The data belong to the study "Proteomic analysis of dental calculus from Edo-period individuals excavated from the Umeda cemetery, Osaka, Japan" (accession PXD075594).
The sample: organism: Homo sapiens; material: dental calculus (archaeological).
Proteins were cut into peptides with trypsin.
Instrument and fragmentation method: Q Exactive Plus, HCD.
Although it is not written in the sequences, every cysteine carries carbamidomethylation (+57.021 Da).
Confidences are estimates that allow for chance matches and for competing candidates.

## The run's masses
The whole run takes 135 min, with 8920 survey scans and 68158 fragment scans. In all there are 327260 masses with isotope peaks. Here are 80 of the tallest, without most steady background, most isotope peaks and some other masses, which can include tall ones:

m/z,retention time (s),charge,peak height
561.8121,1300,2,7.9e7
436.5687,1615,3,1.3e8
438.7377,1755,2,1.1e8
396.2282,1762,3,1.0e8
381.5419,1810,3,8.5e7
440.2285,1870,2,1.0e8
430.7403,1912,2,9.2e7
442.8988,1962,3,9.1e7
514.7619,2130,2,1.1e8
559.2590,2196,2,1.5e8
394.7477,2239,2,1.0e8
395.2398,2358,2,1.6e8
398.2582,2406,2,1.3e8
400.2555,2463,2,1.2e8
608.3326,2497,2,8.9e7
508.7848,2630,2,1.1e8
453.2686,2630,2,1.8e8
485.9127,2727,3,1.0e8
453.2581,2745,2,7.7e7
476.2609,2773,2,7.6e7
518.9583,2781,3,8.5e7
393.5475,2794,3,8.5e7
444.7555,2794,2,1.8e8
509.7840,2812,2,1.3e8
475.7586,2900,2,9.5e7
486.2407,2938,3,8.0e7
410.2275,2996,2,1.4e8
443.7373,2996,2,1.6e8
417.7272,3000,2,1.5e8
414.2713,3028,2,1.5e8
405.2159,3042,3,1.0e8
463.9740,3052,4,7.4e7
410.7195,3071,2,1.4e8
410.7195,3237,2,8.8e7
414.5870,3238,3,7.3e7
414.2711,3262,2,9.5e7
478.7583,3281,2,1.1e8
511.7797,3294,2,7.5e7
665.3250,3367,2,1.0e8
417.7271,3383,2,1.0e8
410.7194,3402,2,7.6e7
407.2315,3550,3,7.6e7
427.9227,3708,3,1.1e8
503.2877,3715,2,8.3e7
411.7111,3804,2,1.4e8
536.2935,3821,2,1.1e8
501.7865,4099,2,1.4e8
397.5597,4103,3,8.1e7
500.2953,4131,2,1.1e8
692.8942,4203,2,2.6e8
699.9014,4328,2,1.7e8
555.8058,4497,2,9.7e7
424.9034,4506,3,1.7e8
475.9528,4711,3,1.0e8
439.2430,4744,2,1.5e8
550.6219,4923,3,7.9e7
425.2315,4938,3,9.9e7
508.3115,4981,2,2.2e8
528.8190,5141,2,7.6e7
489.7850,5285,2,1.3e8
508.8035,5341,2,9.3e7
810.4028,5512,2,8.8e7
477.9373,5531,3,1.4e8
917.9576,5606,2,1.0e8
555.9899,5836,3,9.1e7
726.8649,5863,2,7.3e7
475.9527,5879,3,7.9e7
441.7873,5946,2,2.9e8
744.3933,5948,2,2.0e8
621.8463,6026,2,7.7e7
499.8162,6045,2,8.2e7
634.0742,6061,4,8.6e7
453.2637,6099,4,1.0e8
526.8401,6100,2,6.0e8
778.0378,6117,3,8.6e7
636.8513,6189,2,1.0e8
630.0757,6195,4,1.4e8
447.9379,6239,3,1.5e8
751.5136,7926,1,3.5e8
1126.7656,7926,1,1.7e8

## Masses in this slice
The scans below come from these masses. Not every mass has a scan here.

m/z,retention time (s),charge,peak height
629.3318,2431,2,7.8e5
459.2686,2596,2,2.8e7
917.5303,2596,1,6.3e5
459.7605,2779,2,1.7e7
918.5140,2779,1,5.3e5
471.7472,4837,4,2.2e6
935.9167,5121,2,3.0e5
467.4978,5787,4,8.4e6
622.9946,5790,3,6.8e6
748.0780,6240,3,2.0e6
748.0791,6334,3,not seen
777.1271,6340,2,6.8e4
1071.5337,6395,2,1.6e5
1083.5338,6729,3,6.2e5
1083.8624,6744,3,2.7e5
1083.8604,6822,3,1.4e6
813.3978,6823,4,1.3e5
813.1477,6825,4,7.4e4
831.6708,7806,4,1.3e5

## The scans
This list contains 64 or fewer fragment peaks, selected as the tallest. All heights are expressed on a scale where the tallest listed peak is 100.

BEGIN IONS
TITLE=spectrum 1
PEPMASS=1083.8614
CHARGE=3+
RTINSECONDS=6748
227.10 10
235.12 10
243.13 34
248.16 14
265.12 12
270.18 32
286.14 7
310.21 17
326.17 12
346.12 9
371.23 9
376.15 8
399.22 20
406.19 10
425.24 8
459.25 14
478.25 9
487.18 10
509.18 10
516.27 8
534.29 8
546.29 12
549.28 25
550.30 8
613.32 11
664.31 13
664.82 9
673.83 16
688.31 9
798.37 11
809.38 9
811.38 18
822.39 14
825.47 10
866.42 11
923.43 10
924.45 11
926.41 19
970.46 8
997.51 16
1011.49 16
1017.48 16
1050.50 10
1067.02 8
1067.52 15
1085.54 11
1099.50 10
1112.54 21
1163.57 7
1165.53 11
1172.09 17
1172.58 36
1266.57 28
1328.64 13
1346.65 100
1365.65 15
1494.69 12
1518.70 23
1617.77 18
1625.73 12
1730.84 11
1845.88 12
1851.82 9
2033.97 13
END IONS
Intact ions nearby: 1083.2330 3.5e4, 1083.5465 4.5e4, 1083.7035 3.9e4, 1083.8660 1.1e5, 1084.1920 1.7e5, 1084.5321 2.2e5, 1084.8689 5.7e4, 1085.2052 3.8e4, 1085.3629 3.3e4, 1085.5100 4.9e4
Marked peaks: y2+ (248.16), y4+ (478.25), y5+ (549.28), y6+ (664.31), y7+ (811.38), y7++ (406.19), y8+ (924.45), y9+ (1011.49), y10+ (1112.54), y12+ (1346.65), y12++ (673.83), y14+ (1518.70), y15+ (1617.77), y15++ (809.38), y16+ (1730.84), y17+ (1845.88), y17++ (923.43), y19+ (2033.97), y19++ (1017.48), y20++ (1067.02), y22++ (1172.09), b3+ (270.18), b4+ (399.22), b22++ (1163.57), y12-H2O+ (1328.64), y12-H2O++ (664.82), b10-H2O+ (1099.50), a4+ (371.23), PH internal (235.12), LE internal (243.13), YT internal (265.12), PIV internal (310.21), DPI internal (326.17), TED internal (346.12), DPIV internal (425.24), YTED internal (509.18), PIVSTD internal (613.32), y20++ 13C (1067.52), y22++ 13C (1172.58)
Call: GVLEYTEDPIVSTDIVGN[+0.9840]PHTSIFDATETK
How sure: confident
Other contenders: none

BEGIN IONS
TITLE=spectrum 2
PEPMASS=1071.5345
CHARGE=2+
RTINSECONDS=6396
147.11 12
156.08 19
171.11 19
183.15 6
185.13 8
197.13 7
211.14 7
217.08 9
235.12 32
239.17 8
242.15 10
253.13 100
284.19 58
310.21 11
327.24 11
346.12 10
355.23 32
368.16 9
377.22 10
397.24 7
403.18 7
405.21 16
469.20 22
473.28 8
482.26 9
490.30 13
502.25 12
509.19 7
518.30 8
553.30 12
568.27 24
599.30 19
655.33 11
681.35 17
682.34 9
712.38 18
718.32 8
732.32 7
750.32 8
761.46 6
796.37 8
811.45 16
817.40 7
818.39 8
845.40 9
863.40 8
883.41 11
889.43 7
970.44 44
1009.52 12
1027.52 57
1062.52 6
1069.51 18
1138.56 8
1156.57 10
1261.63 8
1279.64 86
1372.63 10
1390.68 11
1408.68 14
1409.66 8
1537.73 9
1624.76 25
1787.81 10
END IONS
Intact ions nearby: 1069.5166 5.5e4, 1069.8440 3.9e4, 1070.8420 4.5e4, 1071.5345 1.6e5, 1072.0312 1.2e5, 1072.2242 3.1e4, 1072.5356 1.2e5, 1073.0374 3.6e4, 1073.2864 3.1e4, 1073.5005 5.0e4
Marked peaks: y1+ (156.08), y2+ (253.13), y3+ (368.16), y4+ (469.20), y5+ (568.27), y6+ (681.35), y7+ (796.37), y8+ (883.41), y9+ (970.44), y10+ (1069.51), y12+ (1279.64), y13+ (1408.68), y14+ (1537.73), y15+ (1624.76), y16+ (1787.81), b2+ (171.11), b3+ (284.19), b4+ (355.23), b5+ (518.30), y2-H2O+ (235.12), y12-H2O+ (1261.63), y13-H2O+ (1390.68), b8-H2O+ (845.40), a4+ (327.24), a5+ (490.30), p-H2O++ (1062.52), PL-CO internal (183.15), LA internal (185.13), PL internal (211.14), SE internal (217.08), PLV internal (310.21), SEE internal (346.12), PLVS internal (397.24), SSDI internal (403.18), YSEE internal (509.19), PLVSSD internal (599.30)
Call: GILAYSEEPLVSSDIVTDPH
How sure: confident
Other contenders: none

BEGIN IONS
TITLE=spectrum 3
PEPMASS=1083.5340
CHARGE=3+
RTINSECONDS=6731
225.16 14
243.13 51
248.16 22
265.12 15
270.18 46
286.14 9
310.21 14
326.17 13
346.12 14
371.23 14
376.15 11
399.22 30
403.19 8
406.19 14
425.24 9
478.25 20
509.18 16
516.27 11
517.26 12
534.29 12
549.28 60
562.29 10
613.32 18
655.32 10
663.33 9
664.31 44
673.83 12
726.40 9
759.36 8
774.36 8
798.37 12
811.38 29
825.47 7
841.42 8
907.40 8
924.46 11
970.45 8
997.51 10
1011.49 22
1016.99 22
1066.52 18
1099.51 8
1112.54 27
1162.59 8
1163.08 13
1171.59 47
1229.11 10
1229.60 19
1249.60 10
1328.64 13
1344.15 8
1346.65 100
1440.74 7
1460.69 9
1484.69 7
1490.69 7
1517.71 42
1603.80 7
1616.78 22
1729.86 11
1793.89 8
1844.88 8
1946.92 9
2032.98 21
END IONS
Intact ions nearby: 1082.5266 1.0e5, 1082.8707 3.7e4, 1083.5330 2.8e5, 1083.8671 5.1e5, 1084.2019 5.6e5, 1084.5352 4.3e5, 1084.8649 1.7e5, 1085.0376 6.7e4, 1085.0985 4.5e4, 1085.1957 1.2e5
Relative to scan 1, this peptide measures about 0.98 Da lighter. Shared peaks include that scan's y6+, y7+, y7++, y8+, y9+, y10+, y12+ and y12++. Moved by the same mass: that scan's y14+ to 1517.71, y15+ to 1616.78, y16+ to 1729.86, y17+ to 1844.88, y19+ to 2032.98.
Marked peaks: y2+ (248.16), y4+ (478.25), y5+ (549.28), y6+ (664.31), y7+ (811.38), y7++ (406.19), y8+ (924.46), y9+ (1011.49), y10+ (1112.54), y11+ (1249.60), y12+ (1346.65), y12++ (673.83), y13+ (1460.69), y14+ (1517.71), y14++ (759.36), y15+ (1616.78), y16+ (1729.86), y17+ (1844.88), y19+ (2032.98), y19++ (1016.99), y20++ (1066.52), y22++ (1171.59), y23++ (1229.11), y25++ (1344.15), b3+ (270.18), b4+ (399.22), b5+ (562.29), b6+ (663.33), b8+ (907.40), y12-H2O+ (1328.64), y22-H2O++ (1162.59), y22-NH3++ (1163.08), b7-H2O+ (774.36), a4+ (371.23), a5+ (534.29), LE internal (243.13), YT internal (265.12), PIV internal (310.21), DPI internal (326.17), TED internal (346.12), DPIV internal (425.24), YTED internal (509.18), PIVSTD internal (613.32), y23++ 13C (1229.60)
Call: GVLEYTEDPIVSTDIVGNPHTSIFDATETK
How sure: confident
Other contenders: none

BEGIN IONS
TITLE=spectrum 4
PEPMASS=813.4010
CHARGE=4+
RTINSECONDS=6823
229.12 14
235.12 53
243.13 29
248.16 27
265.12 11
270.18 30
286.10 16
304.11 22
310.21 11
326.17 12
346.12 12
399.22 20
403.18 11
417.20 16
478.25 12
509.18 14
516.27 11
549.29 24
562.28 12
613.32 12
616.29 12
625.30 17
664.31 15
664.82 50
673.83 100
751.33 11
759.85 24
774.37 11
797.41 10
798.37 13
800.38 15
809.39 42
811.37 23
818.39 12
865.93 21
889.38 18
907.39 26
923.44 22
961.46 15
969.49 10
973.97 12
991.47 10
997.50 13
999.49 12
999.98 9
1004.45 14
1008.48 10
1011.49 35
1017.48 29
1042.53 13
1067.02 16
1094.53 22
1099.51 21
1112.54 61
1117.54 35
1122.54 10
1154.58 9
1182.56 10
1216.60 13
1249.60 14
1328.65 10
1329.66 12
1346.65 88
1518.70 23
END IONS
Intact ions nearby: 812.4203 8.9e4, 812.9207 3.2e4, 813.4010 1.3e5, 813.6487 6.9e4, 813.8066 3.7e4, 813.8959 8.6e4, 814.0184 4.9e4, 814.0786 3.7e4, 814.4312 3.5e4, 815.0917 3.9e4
Marked peaks: y2+ (248.16), y4+ (478.25), y5+ (549.29), y6+ (664.31), y7+ (811.37), y9+ (1011.49), y10+ (1112.54), y11+ (1249.60), y11++ (625.30), y12+ (1346.65), y12++ (673.83), y14+ (1518.70), y14++ (759.85), y15++ (809.39), y16++ (865.93), y17++ (923.44), y18++ (973.97), y19++ (1017.48), y20++ (1067.02), b3+ (270.18), b4+ (399.22), b5+ (562.28), b8+ (907.39), b9+ (1004.45), b10+ (1117.54), b11+ (1216.60), y10-H2O+ (1094.53), y11-H2O++ (616.29), y12-H2O+ (1328.65), y12-H2O++ (664.82), y15-H2O++ (800.38), y19-H2O++ (1008.48), b7-H2O+ (774.37), DI internal (229.12), PH internal (235.12), LE internal (243.13), YT internal (265.12), STD-H2O internal (286.10), STD internal (304.11), PIV internal (310.21), DPI internal (326.17), TED internal (346.12), VSTD internal (403.18), STDI internal (417.20), YTED internal (509.18), PIVSTD internal (613.32), y12-H2O+ 13C (1329.66)
Call: GVLEYTEDPIVSTDIVGN[+0.9840]PHTSIFDATETK with an M+1 precursor
How sure: fairly confident
Other contenders: none

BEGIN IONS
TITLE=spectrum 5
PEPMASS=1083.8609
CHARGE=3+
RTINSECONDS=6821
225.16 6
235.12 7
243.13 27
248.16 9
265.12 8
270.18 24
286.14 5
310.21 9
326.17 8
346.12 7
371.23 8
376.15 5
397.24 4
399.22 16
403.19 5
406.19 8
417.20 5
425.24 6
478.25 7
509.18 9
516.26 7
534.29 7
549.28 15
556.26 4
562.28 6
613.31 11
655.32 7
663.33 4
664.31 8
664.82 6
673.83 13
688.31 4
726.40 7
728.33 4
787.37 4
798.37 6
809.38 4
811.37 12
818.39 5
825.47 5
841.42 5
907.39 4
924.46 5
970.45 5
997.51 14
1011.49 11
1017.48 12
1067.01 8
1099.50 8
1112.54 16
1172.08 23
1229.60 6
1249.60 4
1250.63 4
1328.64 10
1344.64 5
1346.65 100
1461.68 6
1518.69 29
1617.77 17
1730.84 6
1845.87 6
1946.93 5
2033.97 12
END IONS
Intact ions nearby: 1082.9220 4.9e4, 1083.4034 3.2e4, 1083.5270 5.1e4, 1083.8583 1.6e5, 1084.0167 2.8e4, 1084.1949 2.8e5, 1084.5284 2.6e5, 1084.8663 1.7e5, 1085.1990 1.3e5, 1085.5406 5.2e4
Same precursor as scan 1. The peaks in common include that scan's y15+, y15++, y16+, y17+, y19+, y19++, y20++ and y22++.
Marked peaks: y2+ (248.16), y4+ (478.25), y5+ (549.28), y6+ (664.31), y7+ (811.37), y7++ (406.19), y8+ (924.46), y9+ (1011.49), y10+ (1112.54), y11+ (1249.60), y12+ (1346.65), y12++ (673.83), y13+ (1461.68), y14+ (1518.69), y15+ (1617.77), y15++ (809.38), y16+ (1730.84), y17+ (1845.87), y18+ (1946.93), y19+ (2033.97), y19++ (1017.48), y20++ (1067.01), y22++ (1172.08), y23++ (1229.60), y25++ (1344.64), b3+ (270.18), b4+ (399.22), b5+ (562.28), b6+ (663.33), b8+ (907.39), y12-H2O+ (1328.64), y12-H2O++ (664.82), a4+ (371.23), a5+ (534.29), PH internal (235.12), LE internal (243.13), YT internal (265.12), PIV internal (310.21), DPI internal (326.17), TED internal (346.12), PIVS internal (397.24), STDI internal (417.20), DPIV internal (425.24), YTED internal (509.18), PIVSTD internal (613.31)
Call: GVLEYTEDPIVSTDIVGN[+0.9840]PHTSIFDATETK
How sure: confident
Other contenders: none

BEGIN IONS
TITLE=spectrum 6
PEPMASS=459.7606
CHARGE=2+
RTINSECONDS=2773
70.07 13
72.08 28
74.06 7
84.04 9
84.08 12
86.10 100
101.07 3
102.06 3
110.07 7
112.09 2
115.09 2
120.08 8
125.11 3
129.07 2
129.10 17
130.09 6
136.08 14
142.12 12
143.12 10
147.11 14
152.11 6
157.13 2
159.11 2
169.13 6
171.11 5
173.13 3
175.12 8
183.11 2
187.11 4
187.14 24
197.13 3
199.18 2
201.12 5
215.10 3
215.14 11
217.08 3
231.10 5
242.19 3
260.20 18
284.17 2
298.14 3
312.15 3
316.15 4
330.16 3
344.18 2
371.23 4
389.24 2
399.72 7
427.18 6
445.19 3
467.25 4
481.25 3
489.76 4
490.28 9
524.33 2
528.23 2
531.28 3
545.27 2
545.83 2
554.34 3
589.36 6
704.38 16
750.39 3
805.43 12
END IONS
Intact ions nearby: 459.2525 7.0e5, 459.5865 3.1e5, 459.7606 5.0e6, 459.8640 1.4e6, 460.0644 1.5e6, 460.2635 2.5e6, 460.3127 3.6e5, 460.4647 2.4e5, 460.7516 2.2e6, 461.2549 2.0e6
Marked peaks: y1+ (147.11), y2+ (260.20), y3+ (389.24), y4+ (490.28), y5+ (589.36), y6+ (704.38), y7+ (805.43), b2+ (215.14), b3+ (330.16), y1-H2O+ (129.10), y1-NH3+ (130.09), y2-H2O+ (242.19), y3-H2O+ (371.23), y6-NH3++ (344.18), b2-H2O+ (197.13), b3-H2O+ (312.15), a2+ (187.14), VT-CO internal (173.13), VT-H2O internal (183.11), N[+0.9840]V-CO internal (187.11), VT internal (201.12), N[+0.9840]V internal (215.10), TN[+0.9840] internal (217.08), TE internal (231.10), TN[+0.9840]V-H2O internal (298.14), TN[+0.9840]V internal (316.15), N[+0.9840]VTE internal (445.19), immonium V (72.08), immonium T (74.06), immonium E-H2O (84.04), immonium K-NH3 (84.08), immonium L/I (86.10), immonium E (102.06)
Call: LTN[+0.9840]VTELK
How sure: confident
Other contenders: none

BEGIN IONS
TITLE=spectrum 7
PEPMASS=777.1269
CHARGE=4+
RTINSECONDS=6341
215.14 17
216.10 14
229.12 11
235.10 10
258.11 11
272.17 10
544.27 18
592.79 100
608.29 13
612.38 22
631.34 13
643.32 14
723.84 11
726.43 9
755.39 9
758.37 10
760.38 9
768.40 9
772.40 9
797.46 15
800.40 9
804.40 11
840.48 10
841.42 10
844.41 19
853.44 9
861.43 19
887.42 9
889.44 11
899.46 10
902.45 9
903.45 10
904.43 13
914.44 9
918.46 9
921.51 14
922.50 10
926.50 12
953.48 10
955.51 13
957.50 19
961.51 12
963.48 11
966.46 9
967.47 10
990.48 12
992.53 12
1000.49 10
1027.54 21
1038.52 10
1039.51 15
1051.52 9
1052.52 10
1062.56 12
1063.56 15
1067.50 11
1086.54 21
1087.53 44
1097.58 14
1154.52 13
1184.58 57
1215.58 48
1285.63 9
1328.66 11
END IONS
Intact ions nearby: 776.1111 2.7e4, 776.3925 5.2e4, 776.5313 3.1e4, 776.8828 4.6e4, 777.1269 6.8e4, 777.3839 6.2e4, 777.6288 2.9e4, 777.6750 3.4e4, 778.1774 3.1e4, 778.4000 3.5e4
Marked peaks: y2+ (272.17), y6+ (804.40), y7+ (861.43), y8+ (990.48), y9+ (1087.53), y9++ (544.27), y10+ (1184.58), y10++ (592.79), y11+ (1285.63), y11++ (643.32), y13++ (760.38), b2+ (216.10), b7+ (844.41), b8+ (957.50), b9+ (1086.54), b10+ (1215.58), b10++ (608.29), b11+ (1328.66), b18-H2O++ (1000.49), IT internal (215.14), AY internal (235.10), GQ[+0.9840]A internal (258.11)
Call: TNITREELEEIGQ[+0.9840]AYATPPEGFTFHPR with an M+1 precursor
How sure: tentative
Other contenders: TNITREELEEIGQAYATPPEGFTFHPR with an M+2 precursor (doubtful)
Either deamidation, or the instrument picked a heavier isotope.

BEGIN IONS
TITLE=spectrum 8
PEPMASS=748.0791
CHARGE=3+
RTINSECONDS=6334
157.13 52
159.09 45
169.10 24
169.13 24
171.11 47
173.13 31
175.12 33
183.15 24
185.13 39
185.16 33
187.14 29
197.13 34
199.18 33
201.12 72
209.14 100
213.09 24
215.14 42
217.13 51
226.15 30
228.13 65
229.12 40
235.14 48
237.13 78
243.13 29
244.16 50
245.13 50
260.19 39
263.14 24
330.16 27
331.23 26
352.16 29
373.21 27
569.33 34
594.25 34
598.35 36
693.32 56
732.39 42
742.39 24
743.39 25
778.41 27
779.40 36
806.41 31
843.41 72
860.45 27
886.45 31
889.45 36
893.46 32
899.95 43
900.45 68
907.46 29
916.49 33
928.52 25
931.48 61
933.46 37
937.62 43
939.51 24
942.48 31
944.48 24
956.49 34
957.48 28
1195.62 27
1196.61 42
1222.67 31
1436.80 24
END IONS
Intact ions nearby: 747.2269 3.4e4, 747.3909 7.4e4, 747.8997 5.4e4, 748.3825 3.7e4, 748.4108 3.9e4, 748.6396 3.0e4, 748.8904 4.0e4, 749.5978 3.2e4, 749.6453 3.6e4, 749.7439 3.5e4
Marked peaks: y2+ (260.19), y3+ (331.23), y11+ (1222.67), y13+ (1436.80), b2+ (237.13), b3+ (352.16), b5+ (594.25), b6+ (693.32), b7+ (806.41), b8+ (907.46), b15++ (843.41), b16++ (899.95), b17++ (956.49), b8-H2O+ (889.45), a2+ (209.14), p-NH3+++ (742.39), b16++ 13C (900.45)
Call: HVDQNVITLNADHIDLLAIK
How sure: confident
Other contenders: none

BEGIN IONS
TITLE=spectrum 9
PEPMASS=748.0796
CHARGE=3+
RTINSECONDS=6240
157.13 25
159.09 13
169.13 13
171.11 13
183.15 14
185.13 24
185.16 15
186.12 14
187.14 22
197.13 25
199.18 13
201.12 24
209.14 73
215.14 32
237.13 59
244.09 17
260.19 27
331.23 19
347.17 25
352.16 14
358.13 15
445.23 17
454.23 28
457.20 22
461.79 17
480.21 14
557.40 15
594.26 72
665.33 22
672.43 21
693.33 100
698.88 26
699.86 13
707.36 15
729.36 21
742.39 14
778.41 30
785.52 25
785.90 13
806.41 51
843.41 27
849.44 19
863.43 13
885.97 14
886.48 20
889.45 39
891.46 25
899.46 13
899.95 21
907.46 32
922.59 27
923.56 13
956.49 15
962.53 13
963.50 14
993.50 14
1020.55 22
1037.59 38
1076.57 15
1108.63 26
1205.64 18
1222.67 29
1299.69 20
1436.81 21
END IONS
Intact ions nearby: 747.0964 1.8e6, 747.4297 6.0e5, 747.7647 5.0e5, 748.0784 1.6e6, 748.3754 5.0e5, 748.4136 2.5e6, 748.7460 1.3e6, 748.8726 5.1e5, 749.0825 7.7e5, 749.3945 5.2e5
Same precursor as scan 8, but 2 min earlier. Shared peaks include that scan's b8+, b15++, b16++, b17++, y2+, y3+, y11+ and y13+.
Marked peaks: y2+ (260.19), y3+ (331.23), y5+ (557.40), y6+ (672.43), y8++ (461.79), y9+ (1037.59), y10+ (1108.63), y11+ (1222.67), y13+ (1436.81), b2+ (237.13), b3+ (352.16), b4+ (480.21), b5+ (594.26), b6+ (693.33), b6++ (347.17), b7+ (806.41), b8+ (907.46), b8++ (454.23), b9+ (1020.55), b13++ (729.36), b14++ (785.90), b15++ (843.41), b16++ (899.95), b17++ (956.49), b8-H2O+ (889.45), b8-H2O++ (445.23), a2+ (209.14), a6+ (665.33), p-NH3+++ (742.39), LA-CO internal (157.13), LA internal (185.13), IT-CO internal (187.14), IT-H2O internal (197.13), IT internal (215.14), DQ internal (244.09), DQN internal (358.13), VDQN internal (457.20)
Call: HVDQNVITLNADHIDLLAIK
How sure: confident
Other contenders: none

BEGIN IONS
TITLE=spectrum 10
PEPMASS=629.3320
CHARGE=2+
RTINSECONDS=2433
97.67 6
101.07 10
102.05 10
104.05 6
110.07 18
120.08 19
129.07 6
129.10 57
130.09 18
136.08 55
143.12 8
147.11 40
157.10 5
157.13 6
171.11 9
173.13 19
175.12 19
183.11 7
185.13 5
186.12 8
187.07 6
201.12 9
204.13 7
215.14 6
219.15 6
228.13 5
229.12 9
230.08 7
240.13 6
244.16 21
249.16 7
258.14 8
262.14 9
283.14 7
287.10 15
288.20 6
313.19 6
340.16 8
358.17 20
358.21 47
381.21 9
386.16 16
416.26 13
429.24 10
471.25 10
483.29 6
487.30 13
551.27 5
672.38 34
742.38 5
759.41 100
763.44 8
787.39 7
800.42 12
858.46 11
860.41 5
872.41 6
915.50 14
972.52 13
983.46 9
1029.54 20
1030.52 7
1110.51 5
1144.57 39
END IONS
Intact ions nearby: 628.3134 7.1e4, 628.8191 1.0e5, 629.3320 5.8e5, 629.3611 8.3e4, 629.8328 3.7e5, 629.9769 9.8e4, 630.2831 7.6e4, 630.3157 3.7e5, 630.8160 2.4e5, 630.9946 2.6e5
Marked peaks: y1+ (175.12), y2+ (288.20), y4+ (416.26), y5+ (487.30), y7+ (672.38), y8+ (759.41), y10+ (915.50), y11+ (972.52), y12+ (1029.54), y13+ (1144.57), b2+ (229.12), y8-NH3+ (742.38), a2+ (201.12), a3+ (258.14), N[+0.9840]GG internal (230.08), N[+0.9840]GGG internal (287.10), AGAL internal (313.19), immonium Q (101.07)
Call: IN[+0.9840]GGGVSGQAGALR
How sure: confident
Other contenders: none

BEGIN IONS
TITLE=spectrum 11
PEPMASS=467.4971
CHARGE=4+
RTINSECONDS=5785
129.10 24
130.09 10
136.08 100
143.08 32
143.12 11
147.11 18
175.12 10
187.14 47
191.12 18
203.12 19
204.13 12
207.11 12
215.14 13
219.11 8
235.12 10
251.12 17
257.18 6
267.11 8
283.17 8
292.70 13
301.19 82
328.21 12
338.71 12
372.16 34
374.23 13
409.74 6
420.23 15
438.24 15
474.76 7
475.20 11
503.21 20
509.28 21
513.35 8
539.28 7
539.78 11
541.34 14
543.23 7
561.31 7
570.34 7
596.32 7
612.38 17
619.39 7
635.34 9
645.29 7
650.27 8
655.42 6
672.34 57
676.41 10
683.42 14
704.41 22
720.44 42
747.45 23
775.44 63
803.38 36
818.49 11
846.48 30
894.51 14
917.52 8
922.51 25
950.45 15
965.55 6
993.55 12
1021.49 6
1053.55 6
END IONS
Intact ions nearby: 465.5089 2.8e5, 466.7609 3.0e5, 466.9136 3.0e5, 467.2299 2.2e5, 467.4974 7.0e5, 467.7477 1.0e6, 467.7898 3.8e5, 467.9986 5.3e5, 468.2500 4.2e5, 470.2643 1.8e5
Marked peaks: y1+ (147.11), y2+ (204.13), y3+ (301.19), y4+ (438.24), y5+ (509.28), y6+ (672.34), y7+ (803.38), y8+ (950.45), y9+ (1021.49), b2+ (143.08), b6+ (570.34), b7+ (683.42), b8+ (846.48), b9+ (917.52), y1-H2O+ (129.10), y1-NH3+ (130.09), y3-H2O+ (283.17), y4-H2O+ (420.23), a7+ (655.42), a8+ (818.49), YAH internal (372.16), MYAH internal (503.21), immonium Y (136.08)
Call: AAGLRTLYAFMYAHPGK
How sure: confident
Other contenders: none

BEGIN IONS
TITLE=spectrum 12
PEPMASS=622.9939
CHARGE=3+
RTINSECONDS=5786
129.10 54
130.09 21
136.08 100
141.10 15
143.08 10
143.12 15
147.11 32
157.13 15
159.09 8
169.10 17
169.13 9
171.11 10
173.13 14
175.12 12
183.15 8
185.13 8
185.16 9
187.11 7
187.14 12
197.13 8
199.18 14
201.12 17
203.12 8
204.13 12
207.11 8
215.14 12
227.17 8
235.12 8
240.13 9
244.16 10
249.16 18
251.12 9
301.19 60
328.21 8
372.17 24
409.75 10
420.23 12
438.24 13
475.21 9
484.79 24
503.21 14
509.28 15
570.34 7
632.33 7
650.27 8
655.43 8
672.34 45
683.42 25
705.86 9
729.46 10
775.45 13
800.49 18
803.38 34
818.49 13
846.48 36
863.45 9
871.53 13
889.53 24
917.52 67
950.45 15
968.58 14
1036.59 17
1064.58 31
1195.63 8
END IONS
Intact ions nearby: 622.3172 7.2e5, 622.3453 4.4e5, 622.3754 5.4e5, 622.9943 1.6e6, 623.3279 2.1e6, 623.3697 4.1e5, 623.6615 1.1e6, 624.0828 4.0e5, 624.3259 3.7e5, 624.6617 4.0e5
The same neutral mass as scan 11, in a different charge state and at about the same time. Shared peaks include that scan's y1+, y2+, y3+, y4+, y5+, y6+, y7+ and y8+.
Marked peaks: y1+ (147.11), y2+ (204.13), y3+ (301.19), y4+ (438.24), y5+ (509.28), y6+ (672.34), y7+ (803.38), y8+ (950.45), b2+ (143.08), b6+ (570.34), b7+ (683.42), b8+ (846.48), b9+ (917.52), b10+ (1064.58), b11+ (1195.63), y1-H2O+ (129.10), y1-NH3+ (130.09), y2-NH3+ (187.11), y4-H2O+ (420.23), a7+ (655.43), a9+ (889.53), a10+ (1036.59), GL-CO internal (143.12), GL internal (171.11), TL-CO internal (187.14), TL-H2O internal (197.13), TL internal (215.14), HP internal (235.12), YAH internal (372.17), MYAH internal (503.21), immonium Y (136.08)
Call: AAGLRTLYAFMYAHPGK
How sure: confident
Other contenders: none

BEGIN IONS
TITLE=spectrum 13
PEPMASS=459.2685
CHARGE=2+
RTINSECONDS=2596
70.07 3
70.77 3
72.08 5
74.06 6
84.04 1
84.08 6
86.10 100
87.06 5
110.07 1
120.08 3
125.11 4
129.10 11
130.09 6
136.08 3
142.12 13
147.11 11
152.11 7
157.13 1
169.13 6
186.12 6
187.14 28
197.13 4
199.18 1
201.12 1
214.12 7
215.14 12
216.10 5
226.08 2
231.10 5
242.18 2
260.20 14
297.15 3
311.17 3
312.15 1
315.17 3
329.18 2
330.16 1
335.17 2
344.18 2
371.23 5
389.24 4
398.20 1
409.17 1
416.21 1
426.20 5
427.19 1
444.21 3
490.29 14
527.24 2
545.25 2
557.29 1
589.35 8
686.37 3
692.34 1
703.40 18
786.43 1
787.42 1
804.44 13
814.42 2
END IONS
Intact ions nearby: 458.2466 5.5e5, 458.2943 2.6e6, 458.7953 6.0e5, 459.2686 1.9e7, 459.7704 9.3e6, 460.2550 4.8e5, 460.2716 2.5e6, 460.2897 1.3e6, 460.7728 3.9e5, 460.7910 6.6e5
Compared with scan 6, this peptide measures about 0.98 Da lighter. The peaks in common include scan 6's b2+, y1+, y2+, y3+, y4+ and y5+. Moved by the same mass: scan 6's b3+ to 329.18, y6+ to 703.40, y7+ to 804.44.
Marked peaks: y1+ (147.11), y2+ (260.20), y3+ (389.24), y4+ (490.29), y5+ (589.35), y6+ (703.40), y7+ (804.44), b2+ (215.14), b3+ (329.18), y1-H2O+ (129.10), y1-NH3+ (130.09), y2-H2O+ (242.18), y3-H2O+ (371.23), y6-NH3+ (686.37), y7-H2O+ (786.43), y7-NH3+ (787.42), b2-H2O+ (197.13), b3-H2O+ (311.17), b3-NH3+ (312.15), a2+ (187.14), NV-CO internal (186.12), VT internal (201.12), NV internal (214.12), TN internal (216.10), TE internal (231.10), TNV-H2O internal (297.15), TNV internal (315.17), TEL internal (344.18), TNVT internal (416.21), NVTE internal (444.21), immonium V (72.08), immonium T (74.06), immonium E-H2O (84.04), immonium K-NH3 (84.08), immonium L/I (86.10), immonium N (87.06)
Call: LTNVTELK
How sure: confident
Other contenders: none

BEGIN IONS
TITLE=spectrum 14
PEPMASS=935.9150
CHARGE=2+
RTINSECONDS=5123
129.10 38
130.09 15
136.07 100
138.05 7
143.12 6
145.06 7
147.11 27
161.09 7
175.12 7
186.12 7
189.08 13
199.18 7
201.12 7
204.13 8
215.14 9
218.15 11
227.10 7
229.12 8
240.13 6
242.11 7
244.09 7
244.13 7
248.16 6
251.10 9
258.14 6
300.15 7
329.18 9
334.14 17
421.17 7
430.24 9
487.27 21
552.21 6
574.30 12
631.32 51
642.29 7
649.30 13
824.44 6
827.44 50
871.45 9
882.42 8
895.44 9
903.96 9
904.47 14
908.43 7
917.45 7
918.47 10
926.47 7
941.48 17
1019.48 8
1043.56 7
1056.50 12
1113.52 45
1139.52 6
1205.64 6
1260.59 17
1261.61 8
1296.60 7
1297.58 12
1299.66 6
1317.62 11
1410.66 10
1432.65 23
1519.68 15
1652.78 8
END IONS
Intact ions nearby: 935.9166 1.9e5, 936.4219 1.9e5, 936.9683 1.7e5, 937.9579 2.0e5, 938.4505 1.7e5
Marked peaks: y1+ (147.11), y3+ (430.24), y4+ (487.27), y5+ (574.30), y6+ (631.32), y8+ (827.44), y9+ (941.48), y10+ (1056.50), y11+ (1113.52), y12+ (1260.59), y13+ (1317.62), y14+ (1432.65), y15+ (1519.68), b2+ (189.08), y1-H2O+ (129.10), y1-NH3+ (130.09), b3-H2O+ (334.14), b4-H2O+ (421.17), a2+ (161.09), GS internal (145.06), SGP internal (242.11), VGS internal (244.13), YS internal (251.10), immonium Y (136.07)
Call: STYSDGFGDNPVGSGPWK
How sure: confident
Other contenders: none

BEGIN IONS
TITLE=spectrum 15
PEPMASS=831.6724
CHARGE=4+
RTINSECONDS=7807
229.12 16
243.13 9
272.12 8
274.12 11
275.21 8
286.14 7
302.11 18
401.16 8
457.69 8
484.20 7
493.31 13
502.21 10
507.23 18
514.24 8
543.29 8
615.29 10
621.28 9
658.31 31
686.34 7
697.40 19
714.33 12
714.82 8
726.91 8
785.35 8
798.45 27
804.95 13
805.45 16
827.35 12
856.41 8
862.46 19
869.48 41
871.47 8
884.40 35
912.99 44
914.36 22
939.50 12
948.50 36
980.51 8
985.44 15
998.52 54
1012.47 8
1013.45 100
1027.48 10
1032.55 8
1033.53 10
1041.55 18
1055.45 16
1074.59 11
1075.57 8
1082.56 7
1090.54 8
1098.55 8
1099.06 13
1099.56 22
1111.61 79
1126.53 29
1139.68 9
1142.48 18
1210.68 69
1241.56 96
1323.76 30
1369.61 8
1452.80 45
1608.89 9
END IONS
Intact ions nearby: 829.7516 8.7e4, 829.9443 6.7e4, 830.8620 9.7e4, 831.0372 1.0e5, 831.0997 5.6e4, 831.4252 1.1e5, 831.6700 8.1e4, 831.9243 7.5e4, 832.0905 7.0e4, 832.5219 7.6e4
Marked peaks: y2+ (275.21), y4+ (493.31), y6+ (697.40), y7+ (798.45), y8+ (869.48), y9+ (998.52), y10+ (1111.61), y11+ (1210.68), y12+ (1323.76), y13+ (1452.80), y13++ (726.91), y15+ (1608.89), y15++ (804.95), y16++ (862.46), b5+ (543.29), b6+ (658.31), b8+ (884.40), y9-H2O+ (980.51), a8+ (856.41), ID internal (229.12), EI internal (243.13), DGV internal (272.12), GVE internal (286.14), DW internal (302.11), DGVE internal (401.16), y15++ 13C (805.45)
Call: VSAERDPENIDWANDGVEIVLEATGFFAKK with an M+3 precursor
How sure: fairly confident
Other contenders: none

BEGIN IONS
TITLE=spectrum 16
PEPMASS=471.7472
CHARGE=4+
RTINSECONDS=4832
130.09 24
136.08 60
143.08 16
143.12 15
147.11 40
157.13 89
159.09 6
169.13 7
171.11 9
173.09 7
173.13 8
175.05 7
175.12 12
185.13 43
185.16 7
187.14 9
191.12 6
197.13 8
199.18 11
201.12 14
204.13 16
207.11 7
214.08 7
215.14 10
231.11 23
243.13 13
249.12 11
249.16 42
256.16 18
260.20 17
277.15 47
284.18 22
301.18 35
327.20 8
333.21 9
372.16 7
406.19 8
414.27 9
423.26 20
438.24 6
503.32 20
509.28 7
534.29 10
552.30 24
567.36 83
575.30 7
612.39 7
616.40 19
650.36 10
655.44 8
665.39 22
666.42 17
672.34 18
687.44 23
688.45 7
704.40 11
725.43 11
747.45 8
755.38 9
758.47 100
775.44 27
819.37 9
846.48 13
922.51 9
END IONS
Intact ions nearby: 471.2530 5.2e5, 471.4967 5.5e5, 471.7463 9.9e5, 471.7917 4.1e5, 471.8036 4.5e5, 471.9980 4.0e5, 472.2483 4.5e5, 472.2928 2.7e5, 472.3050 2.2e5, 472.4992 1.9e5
Marked peaks: y1+ (147.11), y2+ (204.13), y3+ (301.18), y4+ (438.24), y5+ (509.28), y6+ (672.34), y7+ (819.37), b2+ (143.08), b8+ (846.48), y1-NH3+ (130.09), y7-CH4SO+ (755.38), YAH internal (372.16), immonium Y (136.08)
Call: AAGLRTLYAFM[+15.9949]YAHPGK with an M+1 precursor
How sure: confident
Other contenders: none

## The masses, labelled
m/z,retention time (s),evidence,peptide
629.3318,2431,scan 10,IN[+0.9840]GGGVSGQAGALR
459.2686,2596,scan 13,LTNVTELK
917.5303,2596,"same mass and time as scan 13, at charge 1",LTNVTELK
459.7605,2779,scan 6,LTN[+0.9840]VTELK
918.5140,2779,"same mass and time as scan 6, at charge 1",LTN[+0.9840]VTELK
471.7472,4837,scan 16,AAGLRTLYAFM[+15.9949]YAHPGK with an M+1 precursor
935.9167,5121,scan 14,STYSDGFGDNPVGSGPWK
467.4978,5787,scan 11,AAGLRTLYAFMYAHPGK
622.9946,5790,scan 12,AAGLRTLYAFMYAHPGK
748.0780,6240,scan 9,HVDQNVITLNADHIDLLAIK
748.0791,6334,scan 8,HVDQNVITLNADHIDLLAIK
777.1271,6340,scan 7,TNITREELEEIGQ[+0.9840]AYATPPEGFTFHPR with an M+1 precursor (uncertain)
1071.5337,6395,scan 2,GILAYSEEPLVSSDIVTDPH
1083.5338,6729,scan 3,GVLEYTEDPIVSTDIVGNPHTSIFDATETK
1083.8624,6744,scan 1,GVLEYTEDPIVSTDIVGN[+0.9840]PHTSIFDATETK
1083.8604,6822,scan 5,GVLEYTEDPIVSTDIVGN[+0.9840]PHTSIFDATETK
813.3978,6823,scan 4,GVLEYTEDPIVSTDIVGN[+0.9840]PHTSIFDATETK with an M+1 precursor
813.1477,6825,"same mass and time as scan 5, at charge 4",GVLEYTEDPIVSTDIVGN[+0.9840]PHTSIFDATETK
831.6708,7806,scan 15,VSAERDPENIDWANDGVEIVLEATGFFAKK with an M+3 precursor